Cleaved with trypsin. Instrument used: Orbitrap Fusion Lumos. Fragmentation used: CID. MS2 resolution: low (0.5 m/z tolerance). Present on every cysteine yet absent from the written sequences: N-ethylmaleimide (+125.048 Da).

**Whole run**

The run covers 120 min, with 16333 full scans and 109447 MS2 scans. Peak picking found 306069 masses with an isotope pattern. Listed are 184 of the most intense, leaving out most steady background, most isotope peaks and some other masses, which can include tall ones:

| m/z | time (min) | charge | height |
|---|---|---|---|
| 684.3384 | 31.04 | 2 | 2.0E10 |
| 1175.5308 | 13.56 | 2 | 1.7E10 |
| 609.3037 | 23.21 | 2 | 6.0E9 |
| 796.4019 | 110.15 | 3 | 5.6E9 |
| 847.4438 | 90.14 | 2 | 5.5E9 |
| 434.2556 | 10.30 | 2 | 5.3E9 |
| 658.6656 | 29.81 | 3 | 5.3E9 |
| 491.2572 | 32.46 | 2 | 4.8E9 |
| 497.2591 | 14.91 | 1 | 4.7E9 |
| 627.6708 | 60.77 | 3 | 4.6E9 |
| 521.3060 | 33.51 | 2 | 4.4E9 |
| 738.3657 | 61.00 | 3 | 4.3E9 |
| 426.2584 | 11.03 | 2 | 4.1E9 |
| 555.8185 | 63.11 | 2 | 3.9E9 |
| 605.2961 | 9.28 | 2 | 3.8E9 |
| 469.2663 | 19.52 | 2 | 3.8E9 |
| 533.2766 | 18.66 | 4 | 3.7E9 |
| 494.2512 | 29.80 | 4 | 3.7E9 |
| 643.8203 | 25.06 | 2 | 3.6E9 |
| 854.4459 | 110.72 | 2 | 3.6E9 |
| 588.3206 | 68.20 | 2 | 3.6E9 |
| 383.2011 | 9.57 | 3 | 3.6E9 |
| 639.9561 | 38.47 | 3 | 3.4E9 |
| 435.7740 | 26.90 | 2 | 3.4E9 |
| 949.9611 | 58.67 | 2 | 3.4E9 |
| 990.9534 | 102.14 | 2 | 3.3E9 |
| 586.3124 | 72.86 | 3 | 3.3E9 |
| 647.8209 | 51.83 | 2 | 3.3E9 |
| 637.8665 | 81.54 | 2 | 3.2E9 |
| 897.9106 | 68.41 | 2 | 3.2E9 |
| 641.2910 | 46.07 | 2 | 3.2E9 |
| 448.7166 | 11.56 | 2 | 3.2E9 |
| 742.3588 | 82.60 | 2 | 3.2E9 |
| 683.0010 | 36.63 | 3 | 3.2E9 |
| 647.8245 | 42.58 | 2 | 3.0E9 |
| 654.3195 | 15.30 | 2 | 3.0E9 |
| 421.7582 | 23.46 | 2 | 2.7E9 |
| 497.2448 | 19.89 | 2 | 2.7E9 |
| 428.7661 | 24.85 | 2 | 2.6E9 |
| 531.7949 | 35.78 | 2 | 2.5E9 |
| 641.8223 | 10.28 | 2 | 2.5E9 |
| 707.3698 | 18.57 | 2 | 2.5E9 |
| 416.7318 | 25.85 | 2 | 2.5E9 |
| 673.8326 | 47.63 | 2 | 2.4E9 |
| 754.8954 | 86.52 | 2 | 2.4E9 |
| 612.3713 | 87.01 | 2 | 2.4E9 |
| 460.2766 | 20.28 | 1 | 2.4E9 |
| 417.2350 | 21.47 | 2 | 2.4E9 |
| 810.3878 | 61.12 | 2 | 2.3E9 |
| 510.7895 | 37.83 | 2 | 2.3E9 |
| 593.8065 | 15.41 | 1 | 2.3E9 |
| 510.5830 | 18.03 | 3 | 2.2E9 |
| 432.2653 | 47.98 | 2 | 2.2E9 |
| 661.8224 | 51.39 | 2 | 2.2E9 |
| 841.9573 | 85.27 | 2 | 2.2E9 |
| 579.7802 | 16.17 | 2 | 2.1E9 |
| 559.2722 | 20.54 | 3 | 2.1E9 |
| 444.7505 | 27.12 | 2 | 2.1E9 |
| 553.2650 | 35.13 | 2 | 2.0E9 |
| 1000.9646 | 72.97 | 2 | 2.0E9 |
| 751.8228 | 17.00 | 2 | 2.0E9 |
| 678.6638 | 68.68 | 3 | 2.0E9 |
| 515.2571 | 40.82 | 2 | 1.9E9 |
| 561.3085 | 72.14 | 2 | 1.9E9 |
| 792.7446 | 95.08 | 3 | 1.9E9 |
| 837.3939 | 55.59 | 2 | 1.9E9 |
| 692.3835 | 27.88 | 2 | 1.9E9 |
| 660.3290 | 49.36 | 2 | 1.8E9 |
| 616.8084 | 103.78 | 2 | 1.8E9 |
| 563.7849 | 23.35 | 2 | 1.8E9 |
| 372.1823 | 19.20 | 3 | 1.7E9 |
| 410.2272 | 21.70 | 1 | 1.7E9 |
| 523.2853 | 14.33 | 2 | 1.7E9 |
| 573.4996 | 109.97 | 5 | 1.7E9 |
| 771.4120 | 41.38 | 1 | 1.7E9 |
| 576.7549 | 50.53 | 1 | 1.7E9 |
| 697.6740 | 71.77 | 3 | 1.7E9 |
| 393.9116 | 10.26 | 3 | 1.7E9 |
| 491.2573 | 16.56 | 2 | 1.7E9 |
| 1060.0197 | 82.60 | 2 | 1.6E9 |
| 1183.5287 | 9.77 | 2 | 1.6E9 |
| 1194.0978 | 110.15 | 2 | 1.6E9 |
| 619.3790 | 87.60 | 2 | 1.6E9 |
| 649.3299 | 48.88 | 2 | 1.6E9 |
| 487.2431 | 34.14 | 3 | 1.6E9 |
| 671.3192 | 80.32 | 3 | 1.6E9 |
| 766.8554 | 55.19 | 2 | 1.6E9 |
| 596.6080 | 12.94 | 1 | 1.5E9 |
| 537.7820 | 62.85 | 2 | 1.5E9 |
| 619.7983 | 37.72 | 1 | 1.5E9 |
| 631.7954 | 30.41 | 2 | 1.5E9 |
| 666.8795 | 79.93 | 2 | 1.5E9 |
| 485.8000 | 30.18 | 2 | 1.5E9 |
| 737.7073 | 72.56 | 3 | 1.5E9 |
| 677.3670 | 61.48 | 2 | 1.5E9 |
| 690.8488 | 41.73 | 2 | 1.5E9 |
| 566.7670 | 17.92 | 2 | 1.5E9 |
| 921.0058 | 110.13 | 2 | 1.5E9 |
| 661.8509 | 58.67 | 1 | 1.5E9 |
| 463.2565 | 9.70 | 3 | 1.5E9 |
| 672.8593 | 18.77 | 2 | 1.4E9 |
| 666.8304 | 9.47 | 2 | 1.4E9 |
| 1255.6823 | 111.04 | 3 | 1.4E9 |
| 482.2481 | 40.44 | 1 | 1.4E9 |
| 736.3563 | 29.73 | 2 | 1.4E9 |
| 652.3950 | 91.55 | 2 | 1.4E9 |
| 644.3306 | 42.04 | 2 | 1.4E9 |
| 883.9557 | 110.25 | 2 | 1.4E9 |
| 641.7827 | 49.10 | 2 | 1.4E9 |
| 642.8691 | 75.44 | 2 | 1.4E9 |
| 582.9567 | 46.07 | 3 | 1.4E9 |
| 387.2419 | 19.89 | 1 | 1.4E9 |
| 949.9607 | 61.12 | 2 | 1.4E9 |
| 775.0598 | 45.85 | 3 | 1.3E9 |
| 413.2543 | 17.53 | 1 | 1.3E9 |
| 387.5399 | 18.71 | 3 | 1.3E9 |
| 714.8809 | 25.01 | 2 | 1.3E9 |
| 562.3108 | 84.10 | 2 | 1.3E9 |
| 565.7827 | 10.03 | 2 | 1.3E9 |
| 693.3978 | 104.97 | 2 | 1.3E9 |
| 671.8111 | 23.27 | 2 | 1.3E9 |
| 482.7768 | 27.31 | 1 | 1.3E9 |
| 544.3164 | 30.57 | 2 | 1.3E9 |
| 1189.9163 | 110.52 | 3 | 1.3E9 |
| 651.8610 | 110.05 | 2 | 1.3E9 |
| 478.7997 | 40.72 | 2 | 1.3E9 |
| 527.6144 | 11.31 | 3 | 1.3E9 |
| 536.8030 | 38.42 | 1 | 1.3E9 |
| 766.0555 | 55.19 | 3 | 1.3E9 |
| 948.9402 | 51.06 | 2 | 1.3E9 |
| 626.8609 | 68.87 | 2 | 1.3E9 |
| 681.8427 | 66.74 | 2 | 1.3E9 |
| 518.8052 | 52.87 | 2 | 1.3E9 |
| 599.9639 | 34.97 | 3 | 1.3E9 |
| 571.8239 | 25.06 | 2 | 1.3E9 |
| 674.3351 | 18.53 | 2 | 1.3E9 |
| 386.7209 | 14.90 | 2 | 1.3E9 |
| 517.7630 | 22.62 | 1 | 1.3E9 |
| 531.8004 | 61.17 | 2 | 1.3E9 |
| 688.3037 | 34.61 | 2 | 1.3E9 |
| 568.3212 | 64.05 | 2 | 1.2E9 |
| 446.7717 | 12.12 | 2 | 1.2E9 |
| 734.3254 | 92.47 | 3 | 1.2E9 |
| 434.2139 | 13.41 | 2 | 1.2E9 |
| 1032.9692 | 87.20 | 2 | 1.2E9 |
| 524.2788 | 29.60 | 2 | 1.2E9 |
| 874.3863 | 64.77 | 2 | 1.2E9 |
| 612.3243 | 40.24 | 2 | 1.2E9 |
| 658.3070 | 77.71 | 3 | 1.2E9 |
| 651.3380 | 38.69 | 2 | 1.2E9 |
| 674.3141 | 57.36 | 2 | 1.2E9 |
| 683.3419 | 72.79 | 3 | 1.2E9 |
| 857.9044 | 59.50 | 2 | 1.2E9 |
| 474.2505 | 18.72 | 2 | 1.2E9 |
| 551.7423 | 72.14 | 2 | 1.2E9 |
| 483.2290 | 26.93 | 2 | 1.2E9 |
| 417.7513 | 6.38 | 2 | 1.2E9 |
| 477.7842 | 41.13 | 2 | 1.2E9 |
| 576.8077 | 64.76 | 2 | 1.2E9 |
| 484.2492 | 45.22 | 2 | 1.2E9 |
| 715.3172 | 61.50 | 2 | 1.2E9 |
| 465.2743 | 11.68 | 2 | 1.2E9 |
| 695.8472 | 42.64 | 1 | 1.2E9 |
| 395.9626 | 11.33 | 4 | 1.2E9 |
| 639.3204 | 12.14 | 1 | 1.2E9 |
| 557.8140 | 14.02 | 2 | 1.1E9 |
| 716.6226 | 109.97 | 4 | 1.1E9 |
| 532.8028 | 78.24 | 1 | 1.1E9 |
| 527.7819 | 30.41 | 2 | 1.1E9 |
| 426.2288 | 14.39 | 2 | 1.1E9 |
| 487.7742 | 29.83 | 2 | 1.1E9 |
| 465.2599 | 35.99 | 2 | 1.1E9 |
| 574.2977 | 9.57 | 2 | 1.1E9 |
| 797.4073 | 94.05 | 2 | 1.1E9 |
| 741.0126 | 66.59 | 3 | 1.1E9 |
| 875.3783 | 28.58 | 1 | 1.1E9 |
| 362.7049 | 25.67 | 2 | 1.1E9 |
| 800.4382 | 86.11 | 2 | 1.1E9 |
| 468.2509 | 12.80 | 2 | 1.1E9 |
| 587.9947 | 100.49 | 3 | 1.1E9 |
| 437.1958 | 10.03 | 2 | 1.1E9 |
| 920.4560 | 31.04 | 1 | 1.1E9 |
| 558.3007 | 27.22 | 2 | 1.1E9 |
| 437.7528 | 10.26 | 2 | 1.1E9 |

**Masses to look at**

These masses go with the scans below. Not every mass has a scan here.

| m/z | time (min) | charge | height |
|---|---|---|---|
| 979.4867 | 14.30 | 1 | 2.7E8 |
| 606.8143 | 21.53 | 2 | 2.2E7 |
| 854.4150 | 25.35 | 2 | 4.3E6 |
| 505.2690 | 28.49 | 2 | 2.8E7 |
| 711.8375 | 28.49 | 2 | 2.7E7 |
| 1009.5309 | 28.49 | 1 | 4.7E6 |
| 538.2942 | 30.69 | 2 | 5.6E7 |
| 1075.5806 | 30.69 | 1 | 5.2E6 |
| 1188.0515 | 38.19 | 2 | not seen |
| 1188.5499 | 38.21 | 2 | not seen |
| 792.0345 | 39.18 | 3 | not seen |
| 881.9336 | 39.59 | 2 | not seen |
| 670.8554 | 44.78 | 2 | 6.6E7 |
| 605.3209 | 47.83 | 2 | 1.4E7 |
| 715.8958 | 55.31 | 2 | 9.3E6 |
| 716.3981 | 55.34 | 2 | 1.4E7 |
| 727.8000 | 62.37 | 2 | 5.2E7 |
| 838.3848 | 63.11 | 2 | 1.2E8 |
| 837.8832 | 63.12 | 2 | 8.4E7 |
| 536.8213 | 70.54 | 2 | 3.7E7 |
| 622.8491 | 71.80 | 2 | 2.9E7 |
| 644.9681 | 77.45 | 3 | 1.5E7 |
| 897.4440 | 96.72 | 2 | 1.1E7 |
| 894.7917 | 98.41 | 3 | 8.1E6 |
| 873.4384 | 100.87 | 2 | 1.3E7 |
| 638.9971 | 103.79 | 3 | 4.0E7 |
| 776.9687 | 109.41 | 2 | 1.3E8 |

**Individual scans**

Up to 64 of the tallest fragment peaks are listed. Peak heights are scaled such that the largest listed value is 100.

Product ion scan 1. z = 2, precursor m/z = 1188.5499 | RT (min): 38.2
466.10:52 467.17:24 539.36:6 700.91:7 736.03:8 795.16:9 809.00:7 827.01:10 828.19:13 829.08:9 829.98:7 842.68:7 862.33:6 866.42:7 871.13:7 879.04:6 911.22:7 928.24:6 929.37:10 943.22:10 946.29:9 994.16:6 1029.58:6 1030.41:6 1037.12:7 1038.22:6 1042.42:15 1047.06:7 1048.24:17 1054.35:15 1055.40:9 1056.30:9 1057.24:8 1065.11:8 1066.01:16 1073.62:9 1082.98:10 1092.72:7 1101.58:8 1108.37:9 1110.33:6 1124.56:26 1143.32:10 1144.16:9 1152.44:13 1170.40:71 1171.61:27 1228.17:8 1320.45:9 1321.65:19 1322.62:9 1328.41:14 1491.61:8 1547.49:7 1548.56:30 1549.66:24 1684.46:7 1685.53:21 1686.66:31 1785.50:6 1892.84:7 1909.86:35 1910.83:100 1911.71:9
Labelled peaks:
466.10 → y4
795.16 → y7
1055.40 → y9
1170.40 → y10
1328.41 → y12
1491.61 → y13
1548.56 → y14
1685.53 → y15
943.22 → y17++
1110.33 → y20++
1320.45 → b13
1909.86 → b18
1152.44 → y10-H2O
866.42 → b9-H2O
1030.41 → b10-NH3
1549.66 → y14 M+1
Rank 1: VGTMTTVHGYTGDQ[Deamidated]MTLDGPHR with an M+1 precursor [0.70]

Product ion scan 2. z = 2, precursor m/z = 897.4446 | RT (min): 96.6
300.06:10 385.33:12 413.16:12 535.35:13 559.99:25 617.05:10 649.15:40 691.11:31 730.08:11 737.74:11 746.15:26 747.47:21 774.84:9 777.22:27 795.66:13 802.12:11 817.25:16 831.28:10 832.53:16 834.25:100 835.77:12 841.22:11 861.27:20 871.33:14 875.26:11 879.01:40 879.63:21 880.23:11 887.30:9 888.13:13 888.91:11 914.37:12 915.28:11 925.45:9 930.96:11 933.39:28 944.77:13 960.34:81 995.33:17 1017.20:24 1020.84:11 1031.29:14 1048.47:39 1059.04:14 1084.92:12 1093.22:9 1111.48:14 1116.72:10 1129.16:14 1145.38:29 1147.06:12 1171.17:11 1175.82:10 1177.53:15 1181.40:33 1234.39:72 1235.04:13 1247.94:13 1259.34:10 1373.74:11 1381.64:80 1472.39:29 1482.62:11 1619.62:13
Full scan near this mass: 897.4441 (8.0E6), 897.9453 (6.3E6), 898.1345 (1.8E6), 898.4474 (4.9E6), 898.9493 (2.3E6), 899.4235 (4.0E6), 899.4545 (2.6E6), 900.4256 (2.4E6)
Labelled peaks:
535.35 → y5
649.15 → y6
777.22 → y7
834.25 → y8
933.39 → y9
1048.47 → y10
1177.53 → y11
1234.39 → y12
1381.64 → y13
691.11 → y13++
300.06 → b3
413.16 → b4
559.99 → b5
617.05 → b6
746.15 → b7
861.27 → b8
960.34 → b9
1017.20 → b10
1145.38 → b11
1259.34 → b12
1472.39 → b15
1619.62 → b16
817.25 → y8-NH3
1031.29 → y10-NH3
888.13 → parent-H2O++
Rank 1: DALIFGEDVGQNGGVFR [0.99]

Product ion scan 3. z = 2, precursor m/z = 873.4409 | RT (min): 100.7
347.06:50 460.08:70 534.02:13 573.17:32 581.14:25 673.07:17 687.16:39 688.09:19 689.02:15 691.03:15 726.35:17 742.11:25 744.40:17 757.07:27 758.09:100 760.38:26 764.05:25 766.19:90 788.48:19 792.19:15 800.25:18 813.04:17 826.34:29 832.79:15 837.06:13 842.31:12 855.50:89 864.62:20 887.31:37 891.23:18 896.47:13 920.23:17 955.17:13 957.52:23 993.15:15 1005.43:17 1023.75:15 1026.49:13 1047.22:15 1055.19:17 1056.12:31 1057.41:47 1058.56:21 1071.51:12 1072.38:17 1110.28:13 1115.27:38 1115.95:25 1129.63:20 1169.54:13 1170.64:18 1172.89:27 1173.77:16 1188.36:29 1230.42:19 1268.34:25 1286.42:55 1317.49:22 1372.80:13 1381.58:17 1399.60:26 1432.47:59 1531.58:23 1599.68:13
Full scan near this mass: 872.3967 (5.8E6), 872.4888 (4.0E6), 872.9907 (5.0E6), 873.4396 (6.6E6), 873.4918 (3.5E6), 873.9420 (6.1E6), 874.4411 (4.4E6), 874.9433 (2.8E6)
Labelled peaks:
347.06 → y3
460.08 → y4
573.17 → y5
687.16 → y6
800.25 → y7
887.31 → y8
1115.27 → y9
1230.42 → y10
1317.49 → y11
1432.47 → y12
1531.58 → y13
766.19 → y13++
1286.42 → b11
1399.60 → b12
1268.34 → b11-H2O
1381.58 → b12-H2O
688.09 → y6 M+1
Rank 1: TIVDSDCSLNILTAR [0.99]

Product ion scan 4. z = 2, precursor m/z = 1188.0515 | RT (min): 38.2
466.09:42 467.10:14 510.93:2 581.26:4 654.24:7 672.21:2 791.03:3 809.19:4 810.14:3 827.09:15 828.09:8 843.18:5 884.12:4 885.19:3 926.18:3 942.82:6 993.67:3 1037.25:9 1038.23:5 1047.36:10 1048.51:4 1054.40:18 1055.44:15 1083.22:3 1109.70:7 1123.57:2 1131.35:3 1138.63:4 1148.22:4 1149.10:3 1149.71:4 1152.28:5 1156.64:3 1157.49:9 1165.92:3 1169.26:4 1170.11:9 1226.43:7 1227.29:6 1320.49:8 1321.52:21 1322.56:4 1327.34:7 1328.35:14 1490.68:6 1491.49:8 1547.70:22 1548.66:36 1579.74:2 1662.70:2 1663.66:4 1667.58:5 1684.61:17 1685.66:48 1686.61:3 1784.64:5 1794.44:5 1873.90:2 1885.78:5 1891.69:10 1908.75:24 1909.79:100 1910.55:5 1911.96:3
Labelled peaks:
466.09 → y4
581.26 → y5
926.18 → y8
1054.40 → y9
1226.43 → y11
1327.34 → y12
1490.68 → y13
1547.70 → y14
1684.61 → y15
942.82 → y17++
827.09 → b8
1047.36 → b10
1320.49 → b13
1908.75 → b18
1667.58 → y15-NH3
672.21 → b7-H2O
809.19 → b8-H2O
1131.35 → b11-NH3
1662.70 → b16-H2O
1663.66 → b16-NH3
1891.69 → b18-NH3
467.10 → y4 M+1
828.09 → b8 M+1
1048.51 → b10 M+1
1055.44 → y9 M+1
1227.29 → y11 M+1
Rank 1: VGTMTTVHGYTGDQMTLDGPHR with an M+1 precursor [0.99]

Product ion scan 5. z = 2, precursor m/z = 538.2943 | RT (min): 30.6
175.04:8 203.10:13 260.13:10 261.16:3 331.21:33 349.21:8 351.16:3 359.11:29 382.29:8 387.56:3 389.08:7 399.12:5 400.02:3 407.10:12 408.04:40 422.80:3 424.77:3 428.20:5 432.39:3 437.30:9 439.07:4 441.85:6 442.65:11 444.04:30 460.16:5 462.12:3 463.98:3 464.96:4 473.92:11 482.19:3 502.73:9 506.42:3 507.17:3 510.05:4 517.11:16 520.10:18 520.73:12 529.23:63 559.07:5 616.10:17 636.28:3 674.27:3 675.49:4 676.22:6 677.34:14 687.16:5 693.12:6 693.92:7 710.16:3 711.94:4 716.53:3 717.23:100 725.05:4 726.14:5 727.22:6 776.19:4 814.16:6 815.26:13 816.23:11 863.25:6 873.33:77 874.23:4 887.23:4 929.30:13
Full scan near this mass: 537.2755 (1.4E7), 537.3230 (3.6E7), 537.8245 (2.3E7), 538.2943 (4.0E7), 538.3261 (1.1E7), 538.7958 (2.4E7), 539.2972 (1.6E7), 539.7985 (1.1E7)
Labelled peaks:
260.13 → y2
389.08 → y3
517.11 → y4
616.10 → y5
717.23 → y6
873.33 → y8
437.30 → y8++
502.73 → y9++
203.10 → b2
359.11 → b4
460.16 → b5
559.07 → b6
687.16 → b7
929.30 → b9
175.04 → a2
529.23 → parent-H2O++
874.23 → y8 M+1
Rank 1: AMGVTVQEIK [0.99]

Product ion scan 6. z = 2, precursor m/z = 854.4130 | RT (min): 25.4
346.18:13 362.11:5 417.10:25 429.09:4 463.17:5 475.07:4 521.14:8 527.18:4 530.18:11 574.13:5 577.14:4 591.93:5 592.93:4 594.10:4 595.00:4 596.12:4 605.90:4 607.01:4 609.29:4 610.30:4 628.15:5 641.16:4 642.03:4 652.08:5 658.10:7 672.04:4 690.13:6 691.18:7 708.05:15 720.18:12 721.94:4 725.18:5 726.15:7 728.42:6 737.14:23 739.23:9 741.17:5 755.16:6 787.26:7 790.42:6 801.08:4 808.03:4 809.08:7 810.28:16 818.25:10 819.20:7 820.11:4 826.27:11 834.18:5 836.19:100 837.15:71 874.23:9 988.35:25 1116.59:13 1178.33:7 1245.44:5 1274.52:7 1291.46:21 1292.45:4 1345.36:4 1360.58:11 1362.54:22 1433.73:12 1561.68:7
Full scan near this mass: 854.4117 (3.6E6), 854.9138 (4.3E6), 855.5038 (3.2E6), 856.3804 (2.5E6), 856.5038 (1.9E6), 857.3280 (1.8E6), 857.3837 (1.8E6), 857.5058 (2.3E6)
Labelled peaks:
346.18 → y3
417.10 → y4
530.18 → y5
658.10 → y6
787.26 → y7
874.23 → y8
988.35 → y9
1116.59 → y10
1245.44 → y11
1360.58 → y12
737.14 → y13++
463.17 → b4
720.18 → b6
834.18 → b7
1178.33 → b10
1291.46 → b11
1362.54 → b12
1433.73 → b13
1561.68 → b14
641.16 → y6-NH3
574.13 → b5-H2O
1274.52 → b11-NH3
1345.36 → b12-NH3
1292.45 → b11 M+1
Rank 1: AYIDEQNSEQIAAQK [0.99]

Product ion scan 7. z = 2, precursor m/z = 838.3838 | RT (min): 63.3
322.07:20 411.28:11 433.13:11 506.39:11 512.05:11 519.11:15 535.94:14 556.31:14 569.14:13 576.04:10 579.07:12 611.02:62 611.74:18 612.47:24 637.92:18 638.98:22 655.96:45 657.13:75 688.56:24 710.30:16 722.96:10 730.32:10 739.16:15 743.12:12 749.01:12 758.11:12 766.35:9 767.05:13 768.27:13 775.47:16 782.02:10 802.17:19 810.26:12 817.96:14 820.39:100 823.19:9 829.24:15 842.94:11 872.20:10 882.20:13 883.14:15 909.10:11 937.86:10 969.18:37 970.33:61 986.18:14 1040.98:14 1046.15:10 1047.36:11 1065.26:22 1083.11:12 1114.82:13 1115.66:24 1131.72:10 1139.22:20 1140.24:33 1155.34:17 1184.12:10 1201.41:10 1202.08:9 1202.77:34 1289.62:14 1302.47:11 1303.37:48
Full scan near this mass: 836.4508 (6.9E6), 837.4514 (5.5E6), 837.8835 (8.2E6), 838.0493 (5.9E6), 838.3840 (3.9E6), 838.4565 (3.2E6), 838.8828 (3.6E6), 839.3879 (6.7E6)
Labelled peaks:
322.07 → y2
611.02 → y5
710.30 → y6
767.05 → y7
882.20 → y8
969.18 → y9
1139.22 → y11
1302.47 → y12
535.94 → b5
Rank 1: ESGVYGLSDGVSSDFR with an M+1 precursor [0.99]

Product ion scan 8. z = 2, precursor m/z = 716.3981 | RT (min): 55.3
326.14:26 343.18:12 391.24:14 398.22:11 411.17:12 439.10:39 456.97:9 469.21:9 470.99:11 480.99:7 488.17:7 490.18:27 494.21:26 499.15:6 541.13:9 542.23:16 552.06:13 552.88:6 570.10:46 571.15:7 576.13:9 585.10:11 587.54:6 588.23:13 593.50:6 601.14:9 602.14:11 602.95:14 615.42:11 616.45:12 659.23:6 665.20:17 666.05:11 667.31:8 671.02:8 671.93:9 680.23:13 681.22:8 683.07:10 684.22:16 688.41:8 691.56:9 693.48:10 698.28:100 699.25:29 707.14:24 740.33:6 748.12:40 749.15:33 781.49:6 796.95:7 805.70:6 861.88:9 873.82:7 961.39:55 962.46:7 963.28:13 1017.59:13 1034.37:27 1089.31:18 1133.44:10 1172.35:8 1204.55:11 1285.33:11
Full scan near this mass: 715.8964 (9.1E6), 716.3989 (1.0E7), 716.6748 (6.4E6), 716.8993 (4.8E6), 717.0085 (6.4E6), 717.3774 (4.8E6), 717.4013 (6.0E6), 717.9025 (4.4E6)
Labelled peaks:
576.13 → y5
691.56 → y6
748.12 → y7
398.22 → b4
469.21 → b5
570.10 → b6
740.33 → b8
593.50 → y12-H2O++
542.23 → a6
707.14 → parent-H2O++
571.15 → b6 M+1
Rank 1: NIAVATLGDSTQLK with an M+1 precursor [0.98]

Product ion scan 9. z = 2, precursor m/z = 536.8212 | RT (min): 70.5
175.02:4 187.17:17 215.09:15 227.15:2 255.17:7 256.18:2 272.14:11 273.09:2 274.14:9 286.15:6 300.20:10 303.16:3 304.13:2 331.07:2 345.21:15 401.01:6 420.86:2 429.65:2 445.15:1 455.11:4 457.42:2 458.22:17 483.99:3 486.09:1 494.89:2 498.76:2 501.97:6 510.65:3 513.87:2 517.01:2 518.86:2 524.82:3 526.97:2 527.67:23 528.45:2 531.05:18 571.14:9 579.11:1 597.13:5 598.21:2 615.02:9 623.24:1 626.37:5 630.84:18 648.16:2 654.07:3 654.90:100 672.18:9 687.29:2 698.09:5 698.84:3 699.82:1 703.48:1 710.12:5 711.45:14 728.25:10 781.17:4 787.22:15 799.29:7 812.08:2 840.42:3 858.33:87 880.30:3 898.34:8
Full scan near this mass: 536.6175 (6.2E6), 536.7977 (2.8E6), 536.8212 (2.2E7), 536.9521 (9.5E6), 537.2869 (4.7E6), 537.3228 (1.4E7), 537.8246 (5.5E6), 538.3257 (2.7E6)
Labelled peaks:
175.02 → y1
274.14 → y2
345.21 → y3
458.22 → y4
571.14 → y5
672.18 → y6
787.22 → y7
858.33 → y8
215.09 → b2
401.01 → b4
501.97 → b5
615.02 → b6
728.25 → b7
799.29 → b8
898.34 → b9
840.42 → y8-H2O
483.99 → b5-H2O
597.13 → b6-H2O
710.12 → b7-H2O
781.17 → b8-H2O
880.30 → b9-H2O
187.17 → a2
527.67 → parent-H2O++
598.21 → b6-H2O M+1
Rank 1: TLADTILAVR [0.99]

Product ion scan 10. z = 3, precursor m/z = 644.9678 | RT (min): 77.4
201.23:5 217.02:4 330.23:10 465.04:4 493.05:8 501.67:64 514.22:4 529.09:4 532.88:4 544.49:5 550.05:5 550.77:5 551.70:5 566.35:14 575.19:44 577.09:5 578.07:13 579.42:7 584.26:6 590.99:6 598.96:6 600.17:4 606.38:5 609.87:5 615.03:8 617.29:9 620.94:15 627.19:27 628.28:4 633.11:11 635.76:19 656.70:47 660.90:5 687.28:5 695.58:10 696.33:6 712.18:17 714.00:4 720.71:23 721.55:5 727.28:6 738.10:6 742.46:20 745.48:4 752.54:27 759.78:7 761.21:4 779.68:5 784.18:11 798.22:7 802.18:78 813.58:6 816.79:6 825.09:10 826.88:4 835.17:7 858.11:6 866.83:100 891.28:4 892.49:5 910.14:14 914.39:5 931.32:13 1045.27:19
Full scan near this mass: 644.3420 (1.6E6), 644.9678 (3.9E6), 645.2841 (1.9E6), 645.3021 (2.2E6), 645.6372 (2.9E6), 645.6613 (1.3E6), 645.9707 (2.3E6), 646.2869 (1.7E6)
Labelled peaks:
501.67 → y8++
575.19 → y9++
720.71 → y11++
802.18 → y12++
866.83 → y13++
330.23 → b3
493.05 → b4
784.18 → b6
931.32 → b7
798.22 → b13++
566.35 → y9-H2O++
620.94 → b5 or y5
656.70 → y10++ or b10++
712.18 → y11-NH3++ or y11-H2O++
Rank 1: SLEYQYFPFHPEGYR [0.99]

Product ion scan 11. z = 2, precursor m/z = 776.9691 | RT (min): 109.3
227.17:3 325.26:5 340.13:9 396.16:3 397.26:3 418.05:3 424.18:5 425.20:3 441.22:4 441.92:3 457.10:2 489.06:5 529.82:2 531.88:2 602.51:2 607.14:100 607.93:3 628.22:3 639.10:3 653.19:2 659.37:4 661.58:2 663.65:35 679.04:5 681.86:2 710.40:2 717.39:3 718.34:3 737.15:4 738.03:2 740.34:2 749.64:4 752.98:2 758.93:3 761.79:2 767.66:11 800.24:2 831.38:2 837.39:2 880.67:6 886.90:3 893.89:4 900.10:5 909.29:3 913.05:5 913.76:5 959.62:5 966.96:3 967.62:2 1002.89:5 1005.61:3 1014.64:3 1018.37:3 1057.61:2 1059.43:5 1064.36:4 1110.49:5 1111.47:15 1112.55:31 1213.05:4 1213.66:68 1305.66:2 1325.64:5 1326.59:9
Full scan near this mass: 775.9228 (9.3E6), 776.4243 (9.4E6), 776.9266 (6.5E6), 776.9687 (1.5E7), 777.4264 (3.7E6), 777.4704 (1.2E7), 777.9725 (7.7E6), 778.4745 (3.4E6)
Labelled peaks:
418.05 → y4
489.06 → y5
659.37 → y7
1213.66 → y12
607.14 → y12++
1326.59 → y13
663.65 → y13++
227.17 → b2
340.13 → b3
653.19 → b6
1064.36 → b10
1305.66 → b13
767.66 → parent-H2O++
Rank 1: IIIPSELQGIAGLTK [0.99]

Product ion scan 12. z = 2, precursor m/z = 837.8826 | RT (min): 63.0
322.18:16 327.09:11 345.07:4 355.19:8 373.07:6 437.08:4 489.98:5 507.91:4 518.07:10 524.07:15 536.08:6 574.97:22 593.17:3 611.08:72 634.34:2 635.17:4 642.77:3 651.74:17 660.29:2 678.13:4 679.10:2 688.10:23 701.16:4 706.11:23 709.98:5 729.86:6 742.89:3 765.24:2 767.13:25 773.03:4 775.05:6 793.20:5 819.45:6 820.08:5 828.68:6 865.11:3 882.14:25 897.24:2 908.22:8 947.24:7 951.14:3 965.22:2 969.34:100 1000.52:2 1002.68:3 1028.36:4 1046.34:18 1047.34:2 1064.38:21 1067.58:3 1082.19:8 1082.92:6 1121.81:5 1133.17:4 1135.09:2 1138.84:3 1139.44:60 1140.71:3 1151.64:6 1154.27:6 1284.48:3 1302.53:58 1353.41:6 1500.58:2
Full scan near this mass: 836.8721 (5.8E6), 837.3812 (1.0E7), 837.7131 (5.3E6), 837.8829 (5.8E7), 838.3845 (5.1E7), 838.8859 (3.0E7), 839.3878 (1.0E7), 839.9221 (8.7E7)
Labelled peaks:
322.18 → y2
437.08 → y3
524.07 → y4
611.08 → y5
767.13 → y7
882.14 → y8
969.34 → y9
1139.44 → y11
1302.53 → y12
651.74 → y12++
701.16 → y13++
729.86 → y14++
373.07 → b4
536.08 → b5
706.11 → b7
793.20 → b8
908.22 → b9
965.22 → b10
1064.38 → b11
1353.41 → b14
1500.58 → b15
951.14 → y9-H2O
1284.48 → y12-H2O
355.19 → b4-H2O
518.07 → b5-H2O
574.97 → b6-H2O
688.10 → b7-H2O
947.24 → b10-H2O
1046.34 → b11-H2O
345.07 → a4
678.13 → a7
765.24 → a8
828.68 → parent-H2O++
1047.34 → b11-H2O M+1
Rank 1: ESGVYGLSDGVSSDFR [0.99]

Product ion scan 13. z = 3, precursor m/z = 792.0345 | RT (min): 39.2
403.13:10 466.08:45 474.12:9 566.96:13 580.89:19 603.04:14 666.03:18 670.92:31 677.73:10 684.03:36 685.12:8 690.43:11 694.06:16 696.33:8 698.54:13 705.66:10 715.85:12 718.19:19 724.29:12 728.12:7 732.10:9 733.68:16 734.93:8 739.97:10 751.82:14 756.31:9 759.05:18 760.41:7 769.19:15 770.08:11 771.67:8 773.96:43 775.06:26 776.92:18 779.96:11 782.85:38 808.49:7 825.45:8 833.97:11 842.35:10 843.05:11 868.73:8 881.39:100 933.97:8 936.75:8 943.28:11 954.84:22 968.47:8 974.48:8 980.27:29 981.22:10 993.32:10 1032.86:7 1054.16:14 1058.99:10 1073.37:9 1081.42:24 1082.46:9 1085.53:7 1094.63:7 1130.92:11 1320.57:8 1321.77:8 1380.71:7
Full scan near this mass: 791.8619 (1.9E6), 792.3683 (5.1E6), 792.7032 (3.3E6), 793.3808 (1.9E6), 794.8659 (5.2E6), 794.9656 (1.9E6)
Labelled peaks:
466.08 → y4
580.89 → y5
694.06 → y6
1054.16 → y9
773.96 → y14++
843.05 → y15++
993.32 → y18++
1058.99 → y19++
739.97 → y20+++
759.05 → y21+++
603.04 → b12++
954.84 → b18++
Rank 1: VGTMTTVHGYTGDQMTLDGPHR [0.90]

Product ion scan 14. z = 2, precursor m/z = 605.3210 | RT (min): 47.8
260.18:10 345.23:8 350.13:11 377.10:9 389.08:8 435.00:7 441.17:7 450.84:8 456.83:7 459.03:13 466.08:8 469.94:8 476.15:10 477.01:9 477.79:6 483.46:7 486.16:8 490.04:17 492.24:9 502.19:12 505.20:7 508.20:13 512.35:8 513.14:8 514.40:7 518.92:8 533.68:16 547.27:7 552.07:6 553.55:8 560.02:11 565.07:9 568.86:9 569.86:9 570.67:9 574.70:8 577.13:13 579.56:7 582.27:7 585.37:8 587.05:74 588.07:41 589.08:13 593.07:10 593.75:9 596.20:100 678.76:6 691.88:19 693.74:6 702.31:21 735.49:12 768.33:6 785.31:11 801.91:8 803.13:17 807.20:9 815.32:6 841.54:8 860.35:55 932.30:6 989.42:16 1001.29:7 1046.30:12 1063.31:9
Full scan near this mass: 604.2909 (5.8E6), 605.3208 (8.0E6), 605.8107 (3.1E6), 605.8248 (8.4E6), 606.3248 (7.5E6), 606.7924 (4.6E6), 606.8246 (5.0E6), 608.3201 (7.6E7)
Labelled peaks:
260.18 → y2
502.19 → y4
702.31 → y6
860.35 → y8
989.42 → y9
1046.30 → y10
350.13 → b3
508.20 → b5
1063.31 → b10
785.31 → y7-H2O
490.04 → b5-H2O
932.30 → b9-H2O
389.08 → y3 or b4-H2O
803.13 → y7 or b8-H2O
596.20 → parent-H2O++
Rank 1: YGEGTVTLELK [0.99]

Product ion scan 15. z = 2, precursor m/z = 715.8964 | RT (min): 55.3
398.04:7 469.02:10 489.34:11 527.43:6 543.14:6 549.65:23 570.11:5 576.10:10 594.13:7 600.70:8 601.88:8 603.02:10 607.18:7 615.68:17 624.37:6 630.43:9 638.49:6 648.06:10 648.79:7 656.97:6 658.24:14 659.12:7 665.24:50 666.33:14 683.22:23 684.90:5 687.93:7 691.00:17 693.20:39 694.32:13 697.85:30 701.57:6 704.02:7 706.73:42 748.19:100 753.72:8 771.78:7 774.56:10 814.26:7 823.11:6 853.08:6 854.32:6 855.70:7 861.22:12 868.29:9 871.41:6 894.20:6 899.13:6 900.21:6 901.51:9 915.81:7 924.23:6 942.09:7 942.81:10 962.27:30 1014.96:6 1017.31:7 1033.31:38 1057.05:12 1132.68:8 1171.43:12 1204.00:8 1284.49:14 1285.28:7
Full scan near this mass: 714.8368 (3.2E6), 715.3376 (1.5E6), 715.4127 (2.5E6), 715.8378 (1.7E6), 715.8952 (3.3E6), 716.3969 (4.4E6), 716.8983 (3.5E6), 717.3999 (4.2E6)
Labelled peaks:
576.10 → y5
748.19 → y7
861.22 → y8
962.27 → y9
1033.31 → y10
398.04 → b4
469.02 → b5
570.11 → b6
683.22 → b7
1171.43 → b12
1284.49 → b13
665.24 → b7-H2O
924.23 → b10-H2O
706.73 → parent-H2O++
666.33 → b7-H2O M+1
Rank 1: NIAVATLGDSTQLK [0.99]

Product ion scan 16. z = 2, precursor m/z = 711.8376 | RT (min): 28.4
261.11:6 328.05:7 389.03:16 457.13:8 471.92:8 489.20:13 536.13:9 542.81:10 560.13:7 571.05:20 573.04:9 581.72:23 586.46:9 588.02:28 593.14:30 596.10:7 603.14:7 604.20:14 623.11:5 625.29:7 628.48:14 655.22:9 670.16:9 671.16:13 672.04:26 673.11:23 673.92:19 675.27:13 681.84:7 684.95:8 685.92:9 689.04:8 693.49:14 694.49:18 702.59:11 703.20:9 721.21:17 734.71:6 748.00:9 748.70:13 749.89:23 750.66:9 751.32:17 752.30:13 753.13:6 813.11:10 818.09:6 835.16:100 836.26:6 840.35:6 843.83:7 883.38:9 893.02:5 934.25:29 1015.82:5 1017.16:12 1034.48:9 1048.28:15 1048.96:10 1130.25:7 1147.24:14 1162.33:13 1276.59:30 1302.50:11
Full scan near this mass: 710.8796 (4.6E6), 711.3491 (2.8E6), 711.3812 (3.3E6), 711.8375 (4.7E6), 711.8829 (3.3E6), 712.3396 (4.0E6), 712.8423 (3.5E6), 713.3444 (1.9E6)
Labelled peaks:
389.03 → y3
536.13 → y4
593.14 → y5
721.21 → y6
835.16 → y7
934.25 → y8
1048.28 → y9
1162.33 → y10
581.72 → y10++
588.02 → b5
1147.24 → b10
471.92 → b4-NH3
571.05 → b5-NH3
684.95 → b6-NH3
813.11 → b7-NH3
1017.16 → b9-NH3
1130.25 → b10-NH3
560.13 → a5
702.59 → parent-H2O++
836.26 → y7 M+1
Rank 1: MENNVNQGFLEK [0.99]

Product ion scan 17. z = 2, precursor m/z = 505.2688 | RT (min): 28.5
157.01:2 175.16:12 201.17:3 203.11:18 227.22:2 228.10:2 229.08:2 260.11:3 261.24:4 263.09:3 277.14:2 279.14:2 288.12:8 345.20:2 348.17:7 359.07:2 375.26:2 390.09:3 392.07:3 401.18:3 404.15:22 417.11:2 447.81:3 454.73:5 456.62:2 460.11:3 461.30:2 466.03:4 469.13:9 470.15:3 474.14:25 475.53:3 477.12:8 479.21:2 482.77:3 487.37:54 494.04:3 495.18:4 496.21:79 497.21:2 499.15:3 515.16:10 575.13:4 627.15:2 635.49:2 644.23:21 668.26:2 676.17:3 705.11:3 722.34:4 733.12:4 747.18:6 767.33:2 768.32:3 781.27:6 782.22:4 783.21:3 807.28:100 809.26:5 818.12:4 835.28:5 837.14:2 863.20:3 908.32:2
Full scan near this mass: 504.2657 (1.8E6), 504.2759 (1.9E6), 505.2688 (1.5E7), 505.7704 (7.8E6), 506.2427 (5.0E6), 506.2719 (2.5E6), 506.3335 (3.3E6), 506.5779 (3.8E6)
Labelled peaks:
288.12 → y2
401.18 → y3
515.16 → y4
644.23 → y5
807.28 → y6
404.15 → y6++
908.32 → y7
203.11 → b2
495.18 → b4
722.34 → b6
835.28 → b7
157.01 → y1-H2O
348.17 → b3-H2O
477.12 → b4-H2O
175.16 → y1 or a2
496.21 → parent-H2O++
Rank 1: TTYENILR [0.98]

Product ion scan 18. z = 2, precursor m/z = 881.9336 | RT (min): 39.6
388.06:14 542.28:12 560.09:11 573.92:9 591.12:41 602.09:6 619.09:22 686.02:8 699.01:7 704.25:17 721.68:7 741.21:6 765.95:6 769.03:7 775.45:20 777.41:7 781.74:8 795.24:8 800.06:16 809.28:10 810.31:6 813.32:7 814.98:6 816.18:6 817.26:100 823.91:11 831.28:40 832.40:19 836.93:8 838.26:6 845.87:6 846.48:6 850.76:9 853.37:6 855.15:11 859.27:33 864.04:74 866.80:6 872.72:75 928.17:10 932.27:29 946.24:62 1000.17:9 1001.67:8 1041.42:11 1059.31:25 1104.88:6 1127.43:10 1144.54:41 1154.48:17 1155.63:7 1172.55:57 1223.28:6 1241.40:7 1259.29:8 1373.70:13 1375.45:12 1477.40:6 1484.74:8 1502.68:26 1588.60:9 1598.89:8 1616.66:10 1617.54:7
Labelled peaks:
591.12 → y5
704.25 → y6
817.26 → y7
932.27 → y8
1144.54 → y10
1477.40 → y13
619.09 → b5
831.28 → b7
946.24 → b8
1059.31 → b9
1172.55 → b10
1259.29 → b11
1373.70 → b12
1502.68 → b13
1616.66 → b14
1127.43 → y10-NH3
602.09 → b5-NH3
813.32 → b7-H2O
928.17 → b8-H2O
1041.42 → b9-H2O
1154.48 → b10-H2O
1241.40 → b11-H2O
1484.74 → b13-H2O
1588.60 → a14
872.72 → parent-H2O++
832.40 → b7 M+1
1155.63 → b10-H2O M+1
1617.54 → b14 M+1
Rank 1: ERIGYPDDIISNENK [0.99]

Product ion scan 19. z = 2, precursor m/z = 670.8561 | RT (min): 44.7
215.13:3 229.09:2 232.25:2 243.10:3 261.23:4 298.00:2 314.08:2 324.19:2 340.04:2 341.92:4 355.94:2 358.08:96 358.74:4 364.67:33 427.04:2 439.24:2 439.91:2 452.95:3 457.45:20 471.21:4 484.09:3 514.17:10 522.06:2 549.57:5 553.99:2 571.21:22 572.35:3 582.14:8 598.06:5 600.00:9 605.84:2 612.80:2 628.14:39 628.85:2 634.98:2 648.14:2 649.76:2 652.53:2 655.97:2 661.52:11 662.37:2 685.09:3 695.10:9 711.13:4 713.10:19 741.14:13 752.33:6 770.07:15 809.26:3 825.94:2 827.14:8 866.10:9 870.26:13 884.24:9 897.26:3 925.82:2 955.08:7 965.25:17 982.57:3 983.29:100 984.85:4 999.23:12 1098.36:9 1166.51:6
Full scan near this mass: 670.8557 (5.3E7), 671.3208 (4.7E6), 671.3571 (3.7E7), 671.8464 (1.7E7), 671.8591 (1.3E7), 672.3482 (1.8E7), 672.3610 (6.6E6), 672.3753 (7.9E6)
Labelled peaks:
358.08 → y4
514.17 → y6
571.21 → y7
628.14 → y8
741.14 → y9
870.26 → y10
999.23 → y11
1098.36 → y12
549.57 → y12++
341.92 → b3
471.21 → b4
600.00 → b5
713.10 → b6
770.07 → b7
827.14 → b8
884.24 → b9
983.29 → b10
340.04 → y4-H2O
452.95 → b4-H2O
582.14 → b5-H2O
695.10 → b6-H2O
752.33 → b7-H2O
809.26 → b8-H2O
866.10 → b9-H2O
965.25 → b10-H2O
215.13 → a2
314.08 → a3
685.09 → a6
661.52 → parent-H2O++
572.35 → y7 M+1
Rank 1: EIVEEIGGGVPGGK [0.99]

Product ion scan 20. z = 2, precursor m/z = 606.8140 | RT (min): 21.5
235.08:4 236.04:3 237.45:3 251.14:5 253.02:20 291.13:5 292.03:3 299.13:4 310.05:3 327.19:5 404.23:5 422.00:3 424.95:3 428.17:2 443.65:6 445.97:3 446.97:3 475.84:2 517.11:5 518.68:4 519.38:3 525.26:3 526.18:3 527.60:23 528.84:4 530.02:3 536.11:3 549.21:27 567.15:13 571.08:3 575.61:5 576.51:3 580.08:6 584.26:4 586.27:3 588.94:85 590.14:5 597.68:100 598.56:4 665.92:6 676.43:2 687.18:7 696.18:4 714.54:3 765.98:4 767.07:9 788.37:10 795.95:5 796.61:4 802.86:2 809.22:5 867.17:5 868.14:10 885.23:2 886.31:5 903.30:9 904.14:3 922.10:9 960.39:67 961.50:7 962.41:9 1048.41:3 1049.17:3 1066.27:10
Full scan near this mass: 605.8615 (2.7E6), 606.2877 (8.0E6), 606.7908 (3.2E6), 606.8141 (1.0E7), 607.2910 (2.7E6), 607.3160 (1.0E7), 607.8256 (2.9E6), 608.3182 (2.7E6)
Labelled peaks:
291.13 → y3
404.23 → y4
517.11 → y5
687.18 → y7
788.37 → y8
903.30 → y9
960.39 → y10
549.21 → y11++
253.02 → b2
310.05 → b3
424.95 → b4
696.18 → b7
809.22 → b8
922.10 → b9
1066.27 → b11
885.23 → y9-H2O
886.31 → y9-NH3
1048.41 → b11-H2O
597.68 → parent-H2O++
961.50 → y10 M+1
Rank 1: DHGDTGILLGSK [0.99]

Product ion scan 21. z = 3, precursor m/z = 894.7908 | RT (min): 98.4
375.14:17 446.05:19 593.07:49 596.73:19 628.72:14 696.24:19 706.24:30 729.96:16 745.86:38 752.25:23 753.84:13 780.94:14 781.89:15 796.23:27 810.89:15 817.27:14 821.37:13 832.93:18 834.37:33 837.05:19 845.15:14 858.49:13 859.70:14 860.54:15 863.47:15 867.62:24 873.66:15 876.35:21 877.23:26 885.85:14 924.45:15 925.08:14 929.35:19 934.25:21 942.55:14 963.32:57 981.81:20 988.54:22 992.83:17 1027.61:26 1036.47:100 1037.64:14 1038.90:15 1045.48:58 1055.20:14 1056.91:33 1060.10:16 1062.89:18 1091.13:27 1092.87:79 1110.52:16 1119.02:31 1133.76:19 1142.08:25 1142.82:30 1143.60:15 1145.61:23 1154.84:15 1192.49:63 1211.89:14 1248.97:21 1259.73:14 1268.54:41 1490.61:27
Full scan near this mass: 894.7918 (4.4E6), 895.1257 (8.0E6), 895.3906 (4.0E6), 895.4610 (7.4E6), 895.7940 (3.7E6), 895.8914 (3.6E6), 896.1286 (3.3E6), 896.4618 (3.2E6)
Labelled peaks:
375.14 → y3
446.05 → y4
593.07 → y5
706.24 → y6
834.37 → y7
963.32 → y8
1192.49 → y10
596.73 → y10++
752.25 → y13++
942.55 → y16++
628.72 → y16+++
992.83 → y17++
1036.47 → y18++
1092.87 → y19++
1142.82 → y20++
696.24 → b13++
1490.61 → b14
745.86 → b14++
796.23 → b15++
860.54 → b16++
925.08 → b17++
1045.48 → b19++
1119.02 → b20++
1211.89 → b22++
1268.54 → b23++
817.27 → y7-NH3
1145.61 → b21-H2O++
Rank 1: LDAVVLSTQHDPDVTQEQIFADIK [0.99]

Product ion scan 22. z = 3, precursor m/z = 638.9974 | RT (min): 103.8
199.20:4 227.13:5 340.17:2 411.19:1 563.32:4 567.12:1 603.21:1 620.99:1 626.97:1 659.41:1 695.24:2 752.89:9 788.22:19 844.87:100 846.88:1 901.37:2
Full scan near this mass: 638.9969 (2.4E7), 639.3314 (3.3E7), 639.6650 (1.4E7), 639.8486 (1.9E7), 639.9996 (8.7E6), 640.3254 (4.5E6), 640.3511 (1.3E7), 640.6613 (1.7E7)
Labelled peaks:
752.89 → y12++
788.22 → y13++
844.87 → y14++
901.37 → y15++
227.13 → b2
411.19 → b4
199.20 → a2
Rank 1: LILADALCYAHTFNPK [0.90]

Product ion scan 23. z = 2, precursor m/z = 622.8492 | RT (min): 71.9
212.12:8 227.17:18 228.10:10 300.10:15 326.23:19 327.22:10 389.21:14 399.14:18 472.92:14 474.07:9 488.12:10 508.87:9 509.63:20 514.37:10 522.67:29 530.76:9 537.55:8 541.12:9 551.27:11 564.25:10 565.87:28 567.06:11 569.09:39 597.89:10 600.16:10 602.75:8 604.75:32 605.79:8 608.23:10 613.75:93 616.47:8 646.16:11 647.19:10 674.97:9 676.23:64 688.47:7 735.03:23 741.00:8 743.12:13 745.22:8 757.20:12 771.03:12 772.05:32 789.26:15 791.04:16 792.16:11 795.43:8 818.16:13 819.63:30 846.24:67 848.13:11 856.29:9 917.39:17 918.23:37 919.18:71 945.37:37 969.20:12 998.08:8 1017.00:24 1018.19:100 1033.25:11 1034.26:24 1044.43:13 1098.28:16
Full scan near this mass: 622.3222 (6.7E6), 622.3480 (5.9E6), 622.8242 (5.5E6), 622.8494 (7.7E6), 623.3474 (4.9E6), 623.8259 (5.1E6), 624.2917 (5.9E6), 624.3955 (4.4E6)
Labelled peaks:
389.21 → y3
488.12 → y4
676.23 → y6
789.26 → y7
846.24 → y8
945.37 → y9
1044.43 → y10
522.67 → y10++
300.10 → b3
399.14 → b4
569.09 → b6
757.20 → b8
856.29 → b9
969.20 → b10
1098.28 → b11
551.27 → b6-H2O
608.23 → b7-H2O
613.75 → parent-H2O++
Rank 1: AEVVGLGMVIEK [0.99]

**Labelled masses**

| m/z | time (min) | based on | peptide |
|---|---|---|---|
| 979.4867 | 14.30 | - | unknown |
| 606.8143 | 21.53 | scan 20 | DHGDTGILLGSK |
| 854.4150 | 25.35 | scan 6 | AYIDEQNSEQIAAQK |
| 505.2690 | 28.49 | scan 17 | TTYENILR |
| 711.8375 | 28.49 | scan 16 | MENNVNQGFLEK |
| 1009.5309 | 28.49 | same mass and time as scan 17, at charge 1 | TTYENILR |
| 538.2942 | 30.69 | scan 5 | AMGVTVQEIK |
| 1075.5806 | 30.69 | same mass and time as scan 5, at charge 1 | AMGVTVQEIK |
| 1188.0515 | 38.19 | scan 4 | VGTMTTVHGYTGDQMTLDGPHR with an M+1 precursor |
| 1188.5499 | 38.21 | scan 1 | VGTMTTVHGYTGDQ[Deamidated]MTLDGPHR with an M+1 precursor (uncertain) |
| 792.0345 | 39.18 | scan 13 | VGTMTTVHGYTGDQMTLDGPHR |
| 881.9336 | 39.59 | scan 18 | ERIGYPDDIISNENK |
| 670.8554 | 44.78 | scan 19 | EIVEEIGGGVPGGK |
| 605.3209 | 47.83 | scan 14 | YGEGTVTLELK |
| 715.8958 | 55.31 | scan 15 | NIAVATLGDSTQLK |
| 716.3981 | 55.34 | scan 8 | NIAVATLGDSTQLK with an M+1 precursor |
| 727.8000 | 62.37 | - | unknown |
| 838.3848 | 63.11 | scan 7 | ESGVYGLSDGVSSDFR with an M+1 precursor |
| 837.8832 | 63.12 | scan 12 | ESGVYGLSDGVSSDFR |
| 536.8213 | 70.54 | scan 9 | TLADTILAVR |
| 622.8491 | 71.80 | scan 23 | AEVVGLGMVIEK |
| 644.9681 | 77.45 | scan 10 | SLEYQYFPFHPEGYR |
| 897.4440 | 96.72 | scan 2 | DALIFGEDVGQNGGVFR |
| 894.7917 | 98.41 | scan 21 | LDAVVLSTQHDPDVTQEQIFADIK |
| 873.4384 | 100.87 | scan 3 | TIVDSDCSLNILTAR |
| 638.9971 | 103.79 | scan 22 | LILADALCYAHTFNPK |
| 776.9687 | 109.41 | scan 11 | IIIPSELQGIAGLTK |